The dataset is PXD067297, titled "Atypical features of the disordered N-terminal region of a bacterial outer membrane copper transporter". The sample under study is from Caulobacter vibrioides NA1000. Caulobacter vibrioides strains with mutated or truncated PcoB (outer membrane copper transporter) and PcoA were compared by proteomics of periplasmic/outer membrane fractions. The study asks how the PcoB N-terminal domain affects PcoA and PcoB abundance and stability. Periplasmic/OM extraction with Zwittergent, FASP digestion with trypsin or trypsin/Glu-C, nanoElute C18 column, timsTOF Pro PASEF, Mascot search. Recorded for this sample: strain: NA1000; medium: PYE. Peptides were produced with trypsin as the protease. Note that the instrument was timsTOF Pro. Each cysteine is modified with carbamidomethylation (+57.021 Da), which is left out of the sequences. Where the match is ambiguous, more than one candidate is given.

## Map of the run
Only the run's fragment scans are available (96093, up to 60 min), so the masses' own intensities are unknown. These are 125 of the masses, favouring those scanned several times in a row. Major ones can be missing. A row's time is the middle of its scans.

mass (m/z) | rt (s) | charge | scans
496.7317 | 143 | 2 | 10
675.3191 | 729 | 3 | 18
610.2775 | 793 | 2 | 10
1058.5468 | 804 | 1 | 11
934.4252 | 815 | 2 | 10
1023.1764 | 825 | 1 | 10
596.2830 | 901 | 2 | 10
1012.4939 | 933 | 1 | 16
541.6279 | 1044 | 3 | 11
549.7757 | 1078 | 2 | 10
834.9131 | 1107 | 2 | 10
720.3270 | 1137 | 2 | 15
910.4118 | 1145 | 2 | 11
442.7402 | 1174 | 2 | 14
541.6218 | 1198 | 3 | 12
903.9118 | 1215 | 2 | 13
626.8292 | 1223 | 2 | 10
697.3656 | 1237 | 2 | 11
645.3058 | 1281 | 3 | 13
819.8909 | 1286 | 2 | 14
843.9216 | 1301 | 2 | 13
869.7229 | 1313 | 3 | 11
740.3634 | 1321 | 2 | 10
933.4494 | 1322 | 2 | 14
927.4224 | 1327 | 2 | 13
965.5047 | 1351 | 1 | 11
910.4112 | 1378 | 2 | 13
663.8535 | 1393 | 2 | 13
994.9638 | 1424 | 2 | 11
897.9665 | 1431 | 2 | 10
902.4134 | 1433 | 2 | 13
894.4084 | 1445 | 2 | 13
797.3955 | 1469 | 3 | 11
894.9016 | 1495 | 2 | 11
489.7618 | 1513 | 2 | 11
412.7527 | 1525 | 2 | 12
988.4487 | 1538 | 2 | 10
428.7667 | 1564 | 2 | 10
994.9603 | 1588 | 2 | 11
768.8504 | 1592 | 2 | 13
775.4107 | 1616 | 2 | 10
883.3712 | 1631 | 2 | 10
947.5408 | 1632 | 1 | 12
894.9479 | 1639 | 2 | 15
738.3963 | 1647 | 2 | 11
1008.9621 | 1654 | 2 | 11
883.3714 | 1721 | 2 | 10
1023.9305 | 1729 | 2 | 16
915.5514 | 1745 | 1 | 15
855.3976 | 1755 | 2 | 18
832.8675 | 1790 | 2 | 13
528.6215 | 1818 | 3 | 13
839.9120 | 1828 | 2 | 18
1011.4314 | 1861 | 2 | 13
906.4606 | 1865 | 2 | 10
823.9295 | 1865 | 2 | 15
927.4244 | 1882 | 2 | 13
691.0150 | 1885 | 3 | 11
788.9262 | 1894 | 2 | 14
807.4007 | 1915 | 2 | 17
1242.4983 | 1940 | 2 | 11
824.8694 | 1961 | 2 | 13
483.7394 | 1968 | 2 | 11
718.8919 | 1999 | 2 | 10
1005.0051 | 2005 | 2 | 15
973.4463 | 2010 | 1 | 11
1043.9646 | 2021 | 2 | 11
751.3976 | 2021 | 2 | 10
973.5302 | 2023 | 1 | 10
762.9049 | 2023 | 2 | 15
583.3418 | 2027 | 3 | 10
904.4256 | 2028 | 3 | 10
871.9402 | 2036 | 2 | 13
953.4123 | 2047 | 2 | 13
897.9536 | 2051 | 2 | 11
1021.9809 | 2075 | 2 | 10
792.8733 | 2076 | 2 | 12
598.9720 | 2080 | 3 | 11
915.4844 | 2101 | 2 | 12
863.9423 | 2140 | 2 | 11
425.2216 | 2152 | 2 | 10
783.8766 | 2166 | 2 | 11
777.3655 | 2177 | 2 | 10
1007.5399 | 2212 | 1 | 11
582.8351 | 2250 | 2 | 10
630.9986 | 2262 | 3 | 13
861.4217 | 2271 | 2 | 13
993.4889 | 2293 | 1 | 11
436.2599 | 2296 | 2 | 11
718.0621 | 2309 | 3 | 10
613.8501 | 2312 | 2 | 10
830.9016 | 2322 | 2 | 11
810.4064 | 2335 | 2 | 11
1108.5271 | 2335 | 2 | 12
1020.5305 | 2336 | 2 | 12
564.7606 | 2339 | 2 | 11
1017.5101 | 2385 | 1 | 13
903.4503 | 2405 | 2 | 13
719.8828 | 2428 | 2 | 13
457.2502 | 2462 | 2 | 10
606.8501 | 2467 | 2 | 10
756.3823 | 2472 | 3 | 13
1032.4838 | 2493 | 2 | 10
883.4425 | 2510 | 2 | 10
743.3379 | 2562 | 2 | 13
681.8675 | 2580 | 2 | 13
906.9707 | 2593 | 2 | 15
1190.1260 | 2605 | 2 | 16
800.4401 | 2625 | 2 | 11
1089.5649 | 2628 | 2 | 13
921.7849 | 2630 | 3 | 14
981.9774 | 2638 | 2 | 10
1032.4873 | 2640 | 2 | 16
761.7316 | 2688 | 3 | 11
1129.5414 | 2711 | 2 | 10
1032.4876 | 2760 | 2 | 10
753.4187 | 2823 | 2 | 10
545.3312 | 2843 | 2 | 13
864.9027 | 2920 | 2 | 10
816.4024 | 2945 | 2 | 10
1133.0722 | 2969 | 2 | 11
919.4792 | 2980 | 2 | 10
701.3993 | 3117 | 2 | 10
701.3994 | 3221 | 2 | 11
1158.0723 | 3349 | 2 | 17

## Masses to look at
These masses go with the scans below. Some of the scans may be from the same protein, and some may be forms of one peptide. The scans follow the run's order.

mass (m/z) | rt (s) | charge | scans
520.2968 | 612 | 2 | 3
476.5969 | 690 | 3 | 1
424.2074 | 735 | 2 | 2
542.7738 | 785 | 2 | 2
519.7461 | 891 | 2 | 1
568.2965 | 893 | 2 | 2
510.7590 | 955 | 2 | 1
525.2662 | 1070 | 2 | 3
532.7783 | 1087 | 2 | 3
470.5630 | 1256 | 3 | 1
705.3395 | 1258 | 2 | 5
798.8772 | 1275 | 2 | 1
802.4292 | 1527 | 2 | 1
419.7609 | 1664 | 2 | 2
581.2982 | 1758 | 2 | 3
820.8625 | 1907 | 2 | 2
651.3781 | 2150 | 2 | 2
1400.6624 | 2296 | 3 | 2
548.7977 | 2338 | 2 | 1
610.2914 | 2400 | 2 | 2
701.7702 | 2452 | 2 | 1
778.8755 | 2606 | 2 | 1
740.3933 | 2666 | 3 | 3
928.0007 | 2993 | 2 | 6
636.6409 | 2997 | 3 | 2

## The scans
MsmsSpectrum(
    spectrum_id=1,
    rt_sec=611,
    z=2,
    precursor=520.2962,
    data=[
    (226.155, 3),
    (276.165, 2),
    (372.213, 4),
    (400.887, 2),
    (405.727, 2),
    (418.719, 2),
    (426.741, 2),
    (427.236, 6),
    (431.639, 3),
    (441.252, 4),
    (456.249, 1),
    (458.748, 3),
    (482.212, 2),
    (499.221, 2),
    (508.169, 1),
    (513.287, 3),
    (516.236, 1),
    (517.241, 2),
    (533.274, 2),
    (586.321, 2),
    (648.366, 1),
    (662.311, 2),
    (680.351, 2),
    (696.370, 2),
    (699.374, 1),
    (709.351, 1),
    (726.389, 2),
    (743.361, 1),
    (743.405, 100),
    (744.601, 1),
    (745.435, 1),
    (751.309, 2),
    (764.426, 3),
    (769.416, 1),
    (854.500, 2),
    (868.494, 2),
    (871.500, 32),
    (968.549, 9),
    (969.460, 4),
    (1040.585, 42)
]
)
Leading candidate: APKPIQETR
Estimated confidence: 0.99
Protein: UDP-2,3-diacylglucosamine pyrophosphatase LpxI (lpxI, Q9A716)
Fragment annotation: {"y2+": 276.165, "y4+": 533.274, "y6+": 743.405, "y6++": 372.213, "y7+": 871.500, "y8+": 968.549, "b7+": 764.426, "y4-NH3+": 516.236, "y6-NH3+": 726.389, "int PK": 226.155}

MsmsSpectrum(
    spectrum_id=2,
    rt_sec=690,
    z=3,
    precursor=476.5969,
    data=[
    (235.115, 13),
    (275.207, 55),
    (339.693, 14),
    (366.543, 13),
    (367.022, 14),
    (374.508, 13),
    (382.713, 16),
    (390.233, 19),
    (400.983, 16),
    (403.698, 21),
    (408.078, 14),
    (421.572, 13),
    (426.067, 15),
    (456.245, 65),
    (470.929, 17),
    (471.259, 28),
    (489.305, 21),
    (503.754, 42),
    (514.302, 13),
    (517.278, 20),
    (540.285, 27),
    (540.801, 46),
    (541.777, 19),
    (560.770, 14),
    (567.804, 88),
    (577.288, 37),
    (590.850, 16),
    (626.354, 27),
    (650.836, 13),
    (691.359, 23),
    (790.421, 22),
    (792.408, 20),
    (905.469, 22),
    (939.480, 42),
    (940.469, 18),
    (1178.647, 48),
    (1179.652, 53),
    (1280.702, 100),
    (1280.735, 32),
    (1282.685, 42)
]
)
Leading candidate: FTVNRSPHVDKK
Estimated confidence: 0.99
Protein: Small ribosomal subunit protein uS10 (rpsJ, B8H4D3)
Fragment annotation: {"y2+": 275.207, "y3+": 390.233, "y4+": 489.305, "y5+": 626.354, "y9++": 540.801, "y10+": 1179.652, "y11+": 1280.702, "b8+": 939.480, "b10++": 577.288}

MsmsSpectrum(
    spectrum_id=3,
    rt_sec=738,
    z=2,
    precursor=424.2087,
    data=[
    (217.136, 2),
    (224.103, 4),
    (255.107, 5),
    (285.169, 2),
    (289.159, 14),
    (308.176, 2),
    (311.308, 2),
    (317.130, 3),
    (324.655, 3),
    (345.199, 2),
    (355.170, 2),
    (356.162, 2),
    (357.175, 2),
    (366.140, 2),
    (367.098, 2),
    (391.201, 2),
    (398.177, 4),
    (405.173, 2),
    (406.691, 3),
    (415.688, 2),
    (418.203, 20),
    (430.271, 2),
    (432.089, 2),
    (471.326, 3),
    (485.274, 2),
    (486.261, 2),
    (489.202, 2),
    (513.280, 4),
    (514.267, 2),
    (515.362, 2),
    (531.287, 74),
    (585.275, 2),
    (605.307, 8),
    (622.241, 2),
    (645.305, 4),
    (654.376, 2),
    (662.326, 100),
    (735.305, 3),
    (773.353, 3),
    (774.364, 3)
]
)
Leading candidate: GQMLENR
Estimated confidence: 0.99
Protein: ABC transporter permease protein (CCNA_02750, A0A0H3CBD2)
Fragment annotation: {"y2+": 289.159, "y3+": 418.203, "y4+": 531.287, "y5+": 662.326, "b3+": 317.130, "y4-H2O+": 513.280, "y5-NH3+": 645.305, "y6-NH3+": 773.353, "int LEN": 357.175, "y6-NH3+ iso1": 774.364}

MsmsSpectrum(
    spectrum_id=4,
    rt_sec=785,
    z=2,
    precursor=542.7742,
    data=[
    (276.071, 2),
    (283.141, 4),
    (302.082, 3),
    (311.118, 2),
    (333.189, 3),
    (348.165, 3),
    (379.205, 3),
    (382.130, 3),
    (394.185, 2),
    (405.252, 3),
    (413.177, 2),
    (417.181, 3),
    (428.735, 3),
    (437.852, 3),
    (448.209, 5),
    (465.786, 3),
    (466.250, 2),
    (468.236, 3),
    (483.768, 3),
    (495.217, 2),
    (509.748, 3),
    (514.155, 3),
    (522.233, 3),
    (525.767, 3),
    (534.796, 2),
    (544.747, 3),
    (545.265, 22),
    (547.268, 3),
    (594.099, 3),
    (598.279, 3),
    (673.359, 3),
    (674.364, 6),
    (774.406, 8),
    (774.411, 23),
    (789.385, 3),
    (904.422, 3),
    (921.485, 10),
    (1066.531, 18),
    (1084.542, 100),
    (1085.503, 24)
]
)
Leading candidate: YFTKPDGTR
Estimated confidence: 0.99
Protein: Glutathione hydrolase proenzyme (CCNA_00565, A0A0H3C5S0)
Fragment annotation: {"y3+": 333.189, "y4+": 448.209, "y5+": 545.265, "y6+": 673.359, "y7+": 774.411, "y8+": 921.485, "a2+": 283.141, "prec+": 1084.542}

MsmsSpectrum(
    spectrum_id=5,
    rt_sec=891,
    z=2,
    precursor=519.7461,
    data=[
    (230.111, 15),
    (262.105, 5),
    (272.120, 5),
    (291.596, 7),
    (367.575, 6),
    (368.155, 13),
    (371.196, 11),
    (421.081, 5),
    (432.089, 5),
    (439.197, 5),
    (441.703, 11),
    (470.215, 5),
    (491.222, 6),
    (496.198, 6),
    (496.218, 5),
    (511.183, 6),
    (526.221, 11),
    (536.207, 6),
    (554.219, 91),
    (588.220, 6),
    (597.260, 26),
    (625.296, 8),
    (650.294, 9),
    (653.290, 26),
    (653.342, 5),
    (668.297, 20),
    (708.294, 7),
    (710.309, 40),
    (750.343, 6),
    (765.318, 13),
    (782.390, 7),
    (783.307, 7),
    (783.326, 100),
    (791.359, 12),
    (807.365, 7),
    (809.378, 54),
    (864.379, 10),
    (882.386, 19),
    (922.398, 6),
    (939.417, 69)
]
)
Leading candidate: VGVDATHEPGG
Estimated confidence: 0.99
Protein: Glutathione hydrolase proenzyme (CCNA_00565, A0A0H3C5S0)
Fragment annotation: {"y3+": 230.111, "y5+": 496.218, "y6+": 597.260, "y7+": 668.297, "y8+": 783.326, "y9+": 882.386, "y9++": 441.703, "y10+": 939.417, "y10++": 470.215, "b4+": 371.196, "b8+": 809.378, "y7-H2O+": 650.294, "y8-H2O+": 765.318, "y9-H2O+": 864.379, "b8-H2O+": 791.359, "int THE": 368.155}

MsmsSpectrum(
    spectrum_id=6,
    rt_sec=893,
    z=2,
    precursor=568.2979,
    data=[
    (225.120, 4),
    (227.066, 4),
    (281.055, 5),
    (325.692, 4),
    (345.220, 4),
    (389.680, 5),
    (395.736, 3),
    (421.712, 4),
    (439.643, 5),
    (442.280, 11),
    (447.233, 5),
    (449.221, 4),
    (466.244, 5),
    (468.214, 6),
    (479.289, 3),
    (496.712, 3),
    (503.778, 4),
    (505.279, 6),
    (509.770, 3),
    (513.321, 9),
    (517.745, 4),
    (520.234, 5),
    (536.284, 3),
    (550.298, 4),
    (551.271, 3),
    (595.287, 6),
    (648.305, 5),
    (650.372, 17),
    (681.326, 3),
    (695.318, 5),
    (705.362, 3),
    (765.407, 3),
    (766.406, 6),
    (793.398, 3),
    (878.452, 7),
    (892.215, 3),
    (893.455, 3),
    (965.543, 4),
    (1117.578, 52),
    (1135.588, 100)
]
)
Leading candidate: ELQDHAPAVR
Estimated confidence: 0.99
Protein: DNA-binding transcriptional regulator NtrC (ntrC, A0A0H3C8A1)
Fragment annotation: {"y3+": 345.220, "y4+": 442.280, "y5+": 513.321, "y6+": 650.372, "y6++": 325.692, "y7+": 765.407, "y8+": 893.455, "y8++": 447.233, "y9++": 503.778, "b2-H2O+": 225.120, "b4-H2O+": 468.214, "prec+": 1135.588}

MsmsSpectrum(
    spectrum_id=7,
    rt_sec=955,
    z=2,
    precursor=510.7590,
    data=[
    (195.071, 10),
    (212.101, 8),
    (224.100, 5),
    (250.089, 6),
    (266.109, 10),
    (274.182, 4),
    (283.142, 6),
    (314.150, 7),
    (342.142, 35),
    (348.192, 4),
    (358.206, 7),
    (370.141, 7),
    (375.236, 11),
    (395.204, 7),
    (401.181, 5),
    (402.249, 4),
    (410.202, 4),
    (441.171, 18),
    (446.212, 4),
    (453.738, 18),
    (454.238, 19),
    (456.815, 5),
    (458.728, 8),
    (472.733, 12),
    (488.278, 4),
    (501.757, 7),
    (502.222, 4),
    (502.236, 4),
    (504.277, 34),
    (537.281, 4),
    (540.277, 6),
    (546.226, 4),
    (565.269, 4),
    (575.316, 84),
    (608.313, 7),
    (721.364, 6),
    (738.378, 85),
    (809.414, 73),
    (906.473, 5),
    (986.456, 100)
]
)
Leading candidate: NPAYAETVR
Estimated confidence: 0.99
Protein: Glutathione hydrolase proenzyme (CCNA_00565, A0A0H3C5S0)
Fragment annotation: {"y2+": 274.182, "y3+": 375.236, "y4+": 504.277, "y5+": 575.316, "y6+": 738.378, "y7+": 809.414, "y8+": 906.473, "y8++": 453.738, "b2+": 212.101, "b3+": 283.142, "b4+": 446.212, "y3-NH3+": 358.206, "y6-NH3+": 721.364, "b3-NH3+": 266.109, "prec-H2O++": 501.757, "y8++ iso1": 454.238}

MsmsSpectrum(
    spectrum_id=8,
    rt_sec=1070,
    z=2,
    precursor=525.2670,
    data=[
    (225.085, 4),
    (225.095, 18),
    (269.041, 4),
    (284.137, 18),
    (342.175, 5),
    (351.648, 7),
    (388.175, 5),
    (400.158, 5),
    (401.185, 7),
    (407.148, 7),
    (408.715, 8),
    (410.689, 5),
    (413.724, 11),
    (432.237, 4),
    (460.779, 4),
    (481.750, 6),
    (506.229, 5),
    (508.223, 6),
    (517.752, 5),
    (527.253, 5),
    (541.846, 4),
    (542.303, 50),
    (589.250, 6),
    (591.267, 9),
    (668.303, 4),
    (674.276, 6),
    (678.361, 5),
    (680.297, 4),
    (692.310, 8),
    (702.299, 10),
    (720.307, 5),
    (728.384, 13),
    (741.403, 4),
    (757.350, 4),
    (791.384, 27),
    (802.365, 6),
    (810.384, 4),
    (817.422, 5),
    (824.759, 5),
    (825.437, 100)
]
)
Leading candidate: SHPWPGNVR
Estimated confidence: 0.99
Protein: DNA-binding transcriptional regulator NtrC (ntrC, A0A0H3C8A1)
Fragment annotation: {"y5+": 542.303, "y6+": 728.384, "y7+": 825.437, "y8++": 481.750, "b2+": 225.095, "b4+": 508.223, "int PW": 284.137}

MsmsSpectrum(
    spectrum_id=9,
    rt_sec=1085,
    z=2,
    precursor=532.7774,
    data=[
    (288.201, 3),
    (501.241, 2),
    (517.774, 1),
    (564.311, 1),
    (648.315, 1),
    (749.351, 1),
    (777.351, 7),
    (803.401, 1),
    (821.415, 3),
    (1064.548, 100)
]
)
Leading candidate: SREQFEIR
Estimated confidence: 0.90
Protein: Small ribosomal subunit protein uS10 (rpsJ, B8H4D3)
Fragment annotation: {"y2+": 288.201, "y4+": 564.311, "y6+": 821.415, "b4+": 501.241, "b5+": 648.315, "b6+": 777.351, "y6-H2O+": 803.401, "a6+": 749.351, "prec+": 1064.548}

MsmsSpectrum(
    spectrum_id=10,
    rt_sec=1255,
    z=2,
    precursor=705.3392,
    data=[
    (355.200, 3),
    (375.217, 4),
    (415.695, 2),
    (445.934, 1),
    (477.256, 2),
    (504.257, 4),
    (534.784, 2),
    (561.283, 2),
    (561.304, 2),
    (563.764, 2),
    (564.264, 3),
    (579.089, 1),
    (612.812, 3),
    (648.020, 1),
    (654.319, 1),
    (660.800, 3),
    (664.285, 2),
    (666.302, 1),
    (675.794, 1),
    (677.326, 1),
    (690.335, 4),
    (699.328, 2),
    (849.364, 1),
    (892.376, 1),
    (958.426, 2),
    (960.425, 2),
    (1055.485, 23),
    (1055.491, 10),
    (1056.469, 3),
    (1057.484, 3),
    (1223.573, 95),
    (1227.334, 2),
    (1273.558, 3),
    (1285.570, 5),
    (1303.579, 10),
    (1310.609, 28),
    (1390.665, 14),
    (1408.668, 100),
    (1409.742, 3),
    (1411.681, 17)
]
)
Leading candidate: VSPAPEHMADIDK
Estimated confidence: 0.99
Protein: UDP-2,3-diacylglucosamine pyrophosphatase LpxI (lpxI, Q9A716)
Fragment annotation: {"y3+": 375.217, "y5+": 561.283, "y8+": 958.426, "y9+": 1055.485, "y10++": 563.764, "y11+": 1223.573, "y12+": 1310.609, "b4+": 355.200}

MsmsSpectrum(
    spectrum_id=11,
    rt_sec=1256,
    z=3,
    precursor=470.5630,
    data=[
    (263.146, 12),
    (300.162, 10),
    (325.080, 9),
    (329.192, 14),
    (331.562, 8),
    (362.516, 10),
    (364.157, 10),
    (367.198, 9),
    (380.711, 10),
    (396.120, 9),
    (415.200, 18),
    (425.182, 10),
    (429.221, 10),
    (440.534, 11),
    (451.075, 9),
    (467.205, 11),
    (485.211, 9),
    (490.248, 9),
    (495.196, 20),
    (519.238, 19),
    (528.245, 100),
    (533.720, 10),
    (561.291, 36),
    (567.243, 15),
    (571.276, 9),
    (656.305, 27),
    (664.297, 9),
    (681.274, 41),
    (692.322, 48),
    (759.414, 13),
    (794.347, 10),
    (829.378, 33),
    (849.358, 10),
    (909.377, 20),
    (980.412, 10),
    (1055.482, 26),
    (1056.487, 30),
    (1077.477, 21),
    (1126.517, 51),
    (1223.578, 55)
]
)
The same neutral mass as scan 10, at another charge and at about the same time. Recurring here: scan 10's y5+, y9+ and y11+.
Leading candidate: VSPAPEHMADIDK
Estimated confidence: 0.99
Protein: UDP-2,3-diacylglucosamine pyrophosphatase LpxI (lpxI, Q9A716)
Fragment annotation: {"y4+": 490.248, "y5+": 561.291, "y6+": 692.322, "y7+": 829.378, "y7++": 415.200, "y9+": 1055.482, "y9++": 528.245, "y10+": 1126.517, "y11+": 1223.578, "y9-H2O++": 519.238, "y9+ iso1": 1056.487}

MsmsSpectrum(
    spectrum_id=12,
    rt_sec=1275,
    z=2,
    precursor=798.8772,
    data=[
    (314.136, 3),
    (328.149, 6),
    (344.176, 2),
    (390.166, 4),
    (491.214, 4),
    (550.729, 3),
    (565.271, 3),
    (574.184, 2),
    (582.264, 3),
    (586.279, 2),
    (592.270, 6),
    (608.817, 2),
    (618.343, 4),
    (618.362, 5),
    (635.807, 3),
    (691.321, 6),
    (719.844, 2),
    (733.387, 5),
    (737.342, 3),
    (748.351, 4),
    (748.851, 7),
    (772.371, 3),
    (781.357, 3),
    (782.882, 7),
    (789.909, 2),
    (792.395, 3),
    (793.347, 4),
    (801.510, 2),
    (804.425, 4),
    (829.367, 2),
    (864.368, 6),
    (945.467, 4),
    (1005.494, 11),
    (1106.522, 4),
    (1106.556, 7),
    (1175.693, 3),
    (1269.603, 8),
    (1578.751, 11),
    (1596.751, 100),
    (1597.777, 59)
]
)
Leading candidate: TPEYTSNADATGTLR
Estimated confidence: 0.99
Protein: GDP-mannose 4,6-dehydratase (gmd, A0A0H3C5Y5)
Fragment annotation: {"y6+": 618.362, "y7+": 733.387, "y8+": 804.425, "y10+": 1005.494, "y11+": 1106.556, "y12+": 1269.603, "y14++": 748.351, "b3+": 328.149, "b4+": 491.214, "b5+": 592.270, "b7+": 793.347, "b8+": 864.368, "y13-NH3++": 691.321, "prec+": 1596.751, "int PEY": 390.166}

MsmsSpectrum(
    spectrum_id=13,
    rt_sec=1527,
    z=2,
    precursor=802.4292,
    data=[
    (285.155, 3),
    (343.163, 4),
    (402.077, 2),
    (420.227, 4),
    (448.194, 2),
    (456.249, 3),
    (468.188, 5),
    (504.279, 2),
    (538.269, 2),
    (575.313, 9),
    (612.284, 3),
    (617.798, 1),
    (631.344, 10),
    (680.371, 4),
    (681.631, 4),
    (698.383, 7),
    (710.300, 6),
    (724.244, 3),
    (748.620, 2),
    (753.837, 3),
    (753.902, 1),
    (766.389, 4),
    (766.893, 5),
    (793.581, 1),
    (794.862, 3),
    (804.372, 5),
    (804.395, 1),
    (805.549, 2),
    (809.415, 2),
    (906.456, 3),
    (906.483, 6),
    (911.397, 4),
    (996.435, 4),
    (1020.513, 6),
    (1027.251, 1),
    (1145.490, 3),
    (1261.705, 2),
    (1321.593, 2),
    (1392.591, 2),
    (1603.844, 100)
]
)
Against scan 7, this peptide measures about 583.34 Da heavier. Shared peaks include scan 7's y4+, y5+, y7+ and y8+.
Leading candidate: AGDVLKNPAYAETVR
Estimated confidence: 0.99
Protein: Glutathione hydrolase proenzyme (CCNA_00565, A0A0H3C5S0)
Fragment annotation: {"y4+": 504.279, "y5+": 575.313, "y7+": 809.415, "y8+": 906.456, "y9+": 1020.513, "y11+": 1261.705, "y11++": 631.344, "y14++": 766.893, "b4+": 343.163, "b5+": 456.249, "b7+": 698.383, "b7-H2O+": 680.371, "prec+": 1603.844}

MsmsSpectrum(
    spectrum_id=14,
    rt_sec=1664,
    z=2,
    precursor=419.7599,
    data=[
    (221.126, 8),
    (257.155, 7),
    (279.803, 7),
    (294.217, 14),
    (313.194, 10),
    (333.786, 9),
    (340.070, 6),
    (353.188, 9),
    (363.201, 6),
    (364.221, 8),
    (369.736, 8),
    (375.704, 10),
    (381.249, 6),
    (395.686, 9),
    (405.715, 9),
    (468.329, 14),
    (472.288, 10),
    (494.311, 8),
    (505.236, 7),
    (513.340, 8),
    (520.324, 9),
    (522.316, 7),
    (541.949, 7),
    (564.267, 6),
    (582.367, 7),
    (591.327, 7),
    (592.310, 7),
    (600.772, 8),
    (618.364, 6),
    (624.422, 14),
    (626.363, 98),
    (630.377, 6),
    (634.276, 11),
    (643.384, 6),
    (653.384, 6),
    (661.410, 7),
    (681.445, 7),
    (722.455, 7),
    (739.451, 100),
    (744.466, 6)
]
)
Leading candidate: unknown

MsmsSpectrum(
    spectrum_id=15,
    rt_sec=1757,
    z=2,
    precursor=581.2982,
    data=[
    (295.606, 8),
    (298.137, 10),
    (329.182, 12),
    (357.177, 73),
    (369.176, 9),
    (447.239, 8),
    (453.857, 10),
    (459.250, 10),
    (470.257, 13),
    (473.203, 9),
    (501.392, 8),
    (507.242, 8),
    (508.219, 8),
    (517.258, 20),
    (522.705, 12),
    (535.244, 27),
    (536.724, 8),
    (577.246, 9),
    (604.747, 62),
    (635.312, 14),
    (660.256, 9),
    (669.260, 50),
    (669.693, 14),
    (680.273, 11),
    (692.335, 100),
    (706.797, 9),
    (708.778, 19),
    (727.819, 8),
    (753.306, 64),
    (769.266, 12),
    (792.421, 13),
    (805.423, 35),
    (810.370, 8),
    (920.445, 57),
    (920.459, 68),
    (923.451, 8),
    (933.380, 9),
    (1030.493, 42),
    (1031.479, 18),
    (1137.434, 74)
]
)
Leading candidate: IQDLGVEMTR
Estimated confidence: 0.90
Protein: DNA-binding transcriptional regulator NtrC (ntrC, A0A0H3C8A1)
Fragment annotation: {"y5+": 635.312, "y6+": 692.335, "y7+": 805.423, "y8+": 920.445, "b3+": 357.177, "b4+": 470.257, "y9-H2O+": 1030.493, "y9-NH3+": 1031.479, "a3+": 329.182}

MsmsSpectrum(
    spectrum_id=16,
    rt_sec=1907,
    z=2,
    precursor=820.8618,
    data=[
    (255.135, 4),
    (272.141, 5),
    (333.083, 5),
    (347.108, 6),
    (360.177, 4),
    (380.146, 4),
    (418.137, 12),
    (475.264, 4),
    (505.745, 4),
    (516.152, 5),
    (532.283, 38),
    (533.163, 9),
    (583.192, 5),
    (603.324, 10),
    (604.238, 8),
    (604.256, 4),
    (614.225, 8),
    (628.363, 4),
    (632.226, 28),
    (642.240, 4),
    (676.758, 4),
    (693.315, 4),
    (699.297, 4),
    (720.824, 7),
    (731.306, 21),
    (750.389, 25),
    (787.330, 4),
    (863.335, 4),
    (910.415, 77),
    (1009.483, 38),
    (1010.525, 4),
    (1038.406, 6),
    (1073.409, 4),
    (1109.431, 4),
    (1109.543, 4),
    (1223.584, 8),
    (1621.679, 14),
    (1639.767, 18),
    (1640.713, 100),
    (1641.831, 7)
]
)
Leading candidate: AEGCDVVCFAGNVSR
Estimated confidence: 0.99
Protein: UDP-2,3-diacylglucosamine pyrophosphatase LpxI (lpxI, Q9A716)
Fragment annotation: {"y4+": 475.264, "y5+": 532.283, "y6+": 603.324, "y7+": 750.389, "y8+": 910.415, "y9+": 1009.483, "y11+": 1223.584, "y13++": 720.824, "b4+": 418.137, "b5+": 533.163, "b6+": 632.226, "b7+": 731.306, "b9+": 1038.406, "b10+": 1109.431, "b6-H2O+": 614.225, "a6+": 604.238, "prec+": 1640.713, "int GCD": 333.083}

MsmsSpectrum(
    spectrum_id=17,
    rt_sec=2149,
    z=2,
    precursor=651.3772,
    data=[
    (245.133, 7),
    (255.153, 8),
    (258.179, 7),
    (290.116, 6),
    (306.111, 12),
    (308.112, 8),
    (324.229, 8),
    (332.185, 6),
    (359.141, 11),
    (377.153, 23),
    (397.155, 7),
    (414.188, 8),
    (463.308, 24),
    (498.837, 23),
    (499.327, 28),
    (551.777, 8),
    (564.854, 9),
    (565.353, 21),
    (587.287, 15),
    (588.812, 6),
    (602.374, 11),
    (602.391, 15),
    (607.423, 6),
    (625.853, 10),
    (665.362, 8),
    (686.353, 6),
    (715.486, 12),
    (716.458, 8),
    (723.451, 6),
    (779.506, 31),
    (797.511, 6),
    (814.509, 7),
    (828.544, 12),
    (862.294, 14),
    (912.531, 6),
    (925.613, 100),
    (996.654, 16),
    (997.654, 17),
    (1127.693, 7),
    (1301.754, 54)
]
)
Leading candidate: SSMAPLIVLDKK
Estimated confidence: 0.99
Protein: Glutathione hydrolase proenzyme (CCNA_00565, A0A0H3C5S0)
Fragment annotation: {"y5+": 602.391, "y6+": 715.486, "y7+": 828.544, "y8+": 925.613, "y8++": 463.308, "y9+": 996.654, "y9++": 498.837, "y10+": 1127.693, "b3+": 306.111, "b4+": 377.153, "b6+": 587.287, "b9+": 912.531, "y2-NH3+": 258.179, "b4-H2O+": 359.141, "prec+": 1301.754, "int PLI": 324.229, "y9+ iso1": 997.654}

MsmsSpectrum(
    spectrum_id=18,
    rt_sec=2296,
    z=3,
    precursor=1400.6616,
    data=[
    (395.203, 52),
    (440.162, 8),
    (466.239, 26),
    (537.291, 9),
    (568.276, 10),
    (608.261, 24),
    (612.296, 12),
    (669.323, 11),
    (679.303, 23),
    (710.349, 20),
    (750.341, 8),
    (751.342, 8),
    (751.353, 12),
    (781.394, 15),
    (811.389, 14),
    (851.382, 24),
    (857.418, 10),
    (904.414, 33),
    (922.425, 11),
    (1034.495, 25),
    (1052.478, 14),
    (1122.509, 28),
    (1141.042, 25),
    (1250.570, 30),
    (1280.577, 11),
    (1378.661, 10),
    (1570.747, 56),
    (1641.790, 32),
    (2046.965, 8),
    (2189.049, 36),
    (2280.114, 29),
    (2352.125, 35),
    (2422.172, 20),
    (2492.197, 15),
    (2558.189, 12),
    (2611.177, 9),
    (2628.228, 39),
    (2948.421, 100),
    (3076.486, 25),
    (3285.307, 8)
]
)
Leading candidate: unidentified

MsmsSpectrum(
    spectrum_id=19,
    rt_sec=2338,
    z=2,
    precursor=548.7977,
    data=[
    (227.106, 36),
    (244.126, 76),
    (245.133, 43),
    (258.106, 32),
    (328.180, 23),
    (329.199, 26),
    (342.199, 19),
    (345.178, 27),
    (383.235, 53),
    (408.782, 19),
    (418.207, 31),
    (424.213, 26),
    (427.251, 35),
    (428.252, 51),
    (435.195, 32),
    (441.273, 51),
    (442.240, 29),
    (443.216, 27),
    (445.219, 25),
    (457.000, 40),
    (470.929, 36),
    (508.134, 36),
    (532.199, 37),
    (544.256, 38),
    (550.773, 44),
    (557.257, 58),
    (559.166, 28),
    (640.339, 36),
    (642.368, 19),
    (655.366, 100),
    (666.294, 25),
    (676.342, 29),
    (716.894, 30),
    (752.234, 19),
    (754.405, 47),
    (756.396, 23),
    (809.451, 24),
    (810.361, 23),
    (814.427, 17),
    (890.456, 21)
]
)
Leading candidate: VLDIVDPTPQ
Estimated confidence: 0.99
Protein: Small ribosomal subunit protein uS10 (rpsJ, B8H4D3)
Fragment annotation: {"y2+": 244.126, "y3+": 345.178, "y5+": 557.257, "b4+": 441.273, "b6+": 655.366, "y2-NH3+": 227.106, "y4-H2O+": 424.213, "int DIVD": 443.216}

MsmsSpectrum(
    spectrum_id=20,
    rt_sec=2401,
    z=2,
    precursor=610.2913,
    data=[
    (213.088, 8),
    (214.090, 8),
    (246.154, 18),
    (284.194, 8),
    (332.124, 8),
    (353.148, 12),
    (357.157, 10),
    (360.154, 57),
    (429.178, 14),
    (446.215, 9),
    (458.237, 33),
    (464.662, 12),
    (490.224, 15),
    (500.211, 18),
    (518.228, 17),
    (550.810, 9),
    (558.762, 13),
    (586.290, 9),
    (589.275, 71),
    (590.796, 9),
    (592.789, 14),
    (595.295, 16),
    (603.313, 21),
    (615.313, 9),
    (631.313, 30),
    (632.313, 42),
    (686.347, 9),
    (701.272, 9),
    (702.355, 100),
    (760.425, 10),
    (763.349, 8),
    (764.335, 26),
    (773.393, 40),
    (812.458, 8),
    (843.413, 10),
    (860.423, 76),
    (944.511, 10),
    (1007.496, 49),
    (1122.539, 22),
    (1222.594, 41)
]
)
Leading candidate: PDFSALMPDAR
Estimated confidence: 0.99
Protein: UDP-2,3-diacylglucosamine pyrophosphatase LpxI (lpxI, Q9A716)
Fragment annotation: {"y2+": 246.154, "y4+": 458.237, "y5+": 589.275, "y6+": 702.355, "y7+": 773.393, "y8+": 860.423, "y9+": 1007.496, "y10+": 1122.539, "b2+": 213.088, "b3+": 360.154, "b5+": 518.228, "b6+": 631.313, "y8-NH3+": 843.413, "b4-H2O+": 429.178, "b5-H2O+": 500.211, "a6+": 603.313}

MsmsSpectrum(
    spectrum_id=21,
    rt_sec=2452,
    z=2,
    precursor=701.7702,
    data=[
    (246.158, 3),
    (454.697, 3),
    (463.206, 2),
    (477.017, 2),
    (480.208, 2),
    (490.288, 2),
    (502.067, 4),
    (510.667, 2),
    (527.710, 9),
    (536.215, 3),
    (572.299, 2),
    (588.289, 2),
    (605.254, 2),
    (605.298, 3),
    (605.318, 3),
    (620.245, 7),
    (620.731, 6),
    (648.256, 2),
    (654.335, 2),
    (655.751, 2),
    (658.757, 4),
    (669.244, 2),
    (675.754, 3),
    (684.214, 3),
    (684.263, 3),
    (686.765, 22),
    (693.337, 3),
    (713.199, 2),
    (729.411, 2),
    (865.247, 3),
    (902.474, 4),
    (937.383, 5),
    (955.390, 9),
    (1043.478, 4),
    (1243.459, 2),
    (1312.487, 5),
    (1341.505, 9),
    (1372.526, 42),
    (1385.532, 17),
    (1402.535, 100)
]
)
Leading candidate: unassigned

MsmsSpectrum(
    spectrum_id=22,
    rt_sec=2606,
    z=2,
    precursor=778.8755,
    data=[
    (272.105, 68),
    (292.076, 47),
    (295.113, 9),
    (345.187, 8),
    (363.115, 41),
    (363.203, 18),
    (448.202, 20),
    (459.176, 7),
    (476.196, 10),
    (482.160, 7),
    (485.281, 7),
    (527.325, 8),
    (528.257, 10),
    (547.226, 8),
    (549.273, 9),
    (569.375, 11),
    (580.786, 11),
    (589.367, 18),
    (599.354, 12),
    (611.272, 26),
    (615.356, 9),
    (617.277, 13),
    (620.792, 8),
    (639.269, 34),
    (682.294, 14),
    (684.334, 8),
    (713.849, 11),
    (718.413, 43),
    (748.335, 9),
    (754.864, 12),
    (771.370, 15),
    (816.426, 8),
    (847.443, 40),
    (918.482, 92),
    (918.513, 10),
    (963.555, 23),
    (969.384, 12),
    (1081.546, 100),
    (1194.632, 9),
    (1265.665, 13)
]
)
Leading candidate: MCALYAEELITSR
Estimated confidence: 0.99
Protein: DNA-binding transcriptional regulator NtrC (ntrC, A0A0H3C8A1)
Fragment annotation: {"y3+": 363.203, "y5+": 589.367, "y6+": 718.413, "y7+": 847.443, "y8+": 918.482, "y9+": 1081.546, "y10+": 1194.632, "y11+": 1265.665, "b2+": 292.076, "b3+": 363.115, "b4+": 476.196, "b5+": 639.269, "y3-H2O+": 345.187, "a4+": 448.202}

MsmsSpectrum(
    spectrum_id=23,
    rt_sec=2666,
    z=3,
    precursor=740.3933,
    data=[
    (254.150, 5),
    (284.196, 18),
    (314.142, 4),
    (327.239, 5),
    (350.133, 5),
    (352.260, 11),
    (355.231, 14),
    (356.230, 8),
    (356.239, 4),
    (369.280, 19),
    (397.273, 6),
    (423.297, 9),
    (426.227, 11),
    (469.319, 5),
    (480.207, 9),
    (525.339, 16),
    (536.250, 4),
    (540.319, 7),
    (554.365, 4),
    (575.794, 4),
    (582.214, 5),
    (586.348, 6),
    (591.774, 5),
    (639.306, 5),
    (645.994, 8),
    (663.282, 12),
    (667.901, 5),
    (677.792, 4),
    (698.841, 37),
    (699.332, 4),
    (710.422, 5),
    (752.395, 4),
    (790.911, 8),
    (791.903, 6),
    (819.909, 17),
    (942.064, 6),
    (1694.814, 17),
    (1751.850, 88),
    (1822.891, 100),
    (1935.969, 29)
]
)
Leading candidate: LGLIAGGGALPVELASHCEAAGR
Estimated confidence: 0.90
Protein: UDP-2,3-diacylglucosamine pyrophosphatase LpxI (lpxI, Q9A716)
Fragment annotation: {"y6+": 663.282, "y10++": 536.250, "y13++": 698.841, "y15++": 790.911, "y17+": 1694.814, "y18+": 1751.850, "y19+": 1822.891, "y20+": 1935.969, "y20+++": 645.994, "b3+": 284.196, "b4+": 397.273, "b6+": 525.339, "b9+": 710.422, "y11-H2O++": 591.774, "int GLIA": 355.231}

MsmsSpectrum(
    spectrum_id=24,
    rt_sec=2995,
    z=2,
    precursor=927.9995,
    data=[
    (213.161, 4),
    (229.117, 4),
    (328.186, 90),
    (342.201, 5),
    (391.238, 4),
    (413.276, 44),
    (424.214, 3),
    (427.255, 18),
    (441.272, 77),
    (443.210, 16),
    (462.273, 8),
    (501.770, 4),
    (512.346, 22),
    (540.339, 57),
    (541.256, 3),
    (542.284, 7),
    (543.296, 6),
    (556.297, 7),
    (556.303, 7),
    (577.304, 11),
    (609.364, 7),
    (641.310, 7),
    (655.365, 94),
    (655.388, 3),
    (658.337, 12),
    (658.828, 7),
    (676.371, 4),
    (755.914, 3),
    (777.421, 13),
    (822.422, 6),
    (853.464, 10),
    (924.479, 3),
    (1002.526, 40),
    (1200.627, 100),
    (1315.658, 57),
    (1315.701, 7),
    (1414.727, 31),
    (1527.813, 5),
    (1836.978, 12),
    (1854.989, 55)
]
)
Compared with scan 19, this peptide measures about 758.40 Da heavier. The peaks in common include that scan's b4+ and b6+. Shifted by that mass: that scan's y2+ to 1002.526 (y9+ here), y5+ to 1315.658 (y12+ here).
Leading candidate: VLDIVDPTPQTVDALMK
Estimated confidence: 0.99
Protein: Small ribosomal subunit protein uS10 (rpsJ, B8H4D3)
Fragment annotation: {"y3+": 391.238, "y4+": 462.273, "y5+": 577.304, "y6+": 676.371, "y7+": 777.421, "y9+": 1002.526, "y9++": 501.770, "y11+": 1200.627, "y12+": 1315.658, "y12++": 658.337, "y13+": 1414.727, "y14+": 1527.813, "b2+": 213.161, "b3+": 328.186, "b4+": 441.272, "b5+": 540.339, "b6+": 655.365, "b8+": 853.464, "y10-H2O++": 543.296, "a4+": 413.276, "a5+": 512.346, "prec+": 1854.989, "int LD": 229.117, "int LDI": 342.201}

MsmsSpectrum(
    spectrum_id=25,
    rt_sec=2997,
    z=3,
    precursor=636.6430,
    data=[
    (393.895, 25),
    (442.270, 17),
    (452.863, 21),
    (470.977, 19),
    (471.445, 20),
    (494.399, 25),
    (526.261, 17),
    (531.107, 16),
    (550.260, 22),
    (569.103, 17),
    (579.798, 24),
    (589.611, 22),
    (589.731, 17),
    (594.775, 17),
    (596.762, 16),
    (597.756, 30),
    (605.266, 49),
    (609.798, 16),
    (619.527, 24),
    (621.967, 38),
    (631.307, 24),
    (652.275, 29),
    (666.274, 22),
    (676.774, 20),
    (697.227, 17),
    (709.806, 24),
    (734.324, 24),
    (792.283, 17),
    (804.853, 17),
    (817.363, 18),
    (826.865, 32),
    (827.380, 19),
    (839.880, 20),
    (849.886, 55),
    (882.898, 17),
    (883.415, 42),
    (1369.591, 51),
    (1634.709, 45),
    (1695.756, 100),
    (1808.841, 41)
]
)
Leading candidate: unassigned

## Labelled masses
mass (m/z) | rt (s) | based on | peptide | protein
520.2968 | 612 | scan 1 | APKPIQETR | lpxI
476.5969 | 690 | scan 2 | FTVNRSPHVDKK | rpsJ
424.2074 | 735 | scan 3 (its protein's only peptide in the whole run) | GQMLENR | ABC transporter permease protein (A0A0H3CBD2) (rests on one peptide)
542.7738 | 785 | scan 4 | YFTKPDGTR | Glutathione hydrolase proenzyme (A0A0H3C5S0)
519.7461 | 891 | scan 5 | VGVDATHEPGG | Glutathione hydrolase proenzyme (A0A0H3C5S0)
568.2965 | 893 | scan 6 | ELQDHAPAVR | ntrC
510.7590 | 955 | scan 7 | NPAYAETVR | Glutathione hydrolase proenzyme (A0A0H3C5S0)
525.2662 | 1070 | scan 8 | SHPWPGNVR | ntrC
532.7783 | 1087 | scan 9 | SREQFEIR | rpsJ
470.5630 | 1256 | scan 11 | VSPAPEHMADIDK | lpxI
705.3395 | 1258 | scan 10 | VSPAPEHMADIDK | lpxI
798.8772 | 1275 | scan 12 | TPEYTSNADATGTLR | gmd
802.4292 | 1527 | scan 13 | AGDVLKNPAYAETVR | Glutathione hydrolase proenzyme (A0A0H3C5S0)
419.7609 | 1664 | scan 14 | no label | -
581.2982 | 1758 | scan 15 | IQDLGVEMTR | ntrC
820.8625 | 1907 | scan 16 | AEGCDVVCFAGNVSR | lpxI
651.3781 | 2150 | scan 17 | SSMAPLIVLDKK | Glutathione hydrolase proenzyme (A0A0H3C5S0)
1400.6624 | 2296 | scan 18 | no label | -
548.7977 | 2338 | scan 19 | VLDIVDPTPQ | rpsJ
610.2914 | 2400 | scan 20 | PDFSALMPDAR | lpxI
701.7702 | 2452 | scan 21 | no label | -
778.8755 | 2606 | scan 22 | MCALYAEELITSR | ntrC
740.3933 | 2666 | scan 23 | LGLIAGGGALPVELASHCEAAGR | lpxI
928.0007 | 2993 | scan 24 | VLDIVDPTPQTVDALMK | rpsJ
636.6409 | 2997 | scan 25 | no label | -

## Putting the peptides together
- Scans 1, 10, 11, 16, 20 and 23: 5 peptides of UDP-2,3-diacylglucosamine pyrophosphatase LpxI (lpxI, Q9A716). These scans cover residues 4-26, 63-88, 142-154 and 215-223 of its 280 residues.
- Scans 2, 9, 19 and 24: 4 peptides of Small ribosomal subunit protein uS10 (rpsJ, B8H4D3). These scans cover residues 49-68 and 73-89 of its 102 residues.
- Scans 4, 5, 7, 13 and 17: 5 peptides of Glutathione hydrolase proenzyme (CCNA_00565, A0A0H3C5S0). These scans cover residues 206-214, 217-231, 386-396 and 462-473 of its 580 residues.
- Scans 6, 8, 15 and 22: 4 peptides of DNA-binding transcriptional regulator NtrC (ntrC, A0A0H3C8A1). These scans cover residues 344-352, 361-373, 378-387 and 461-470 of its 473 residues.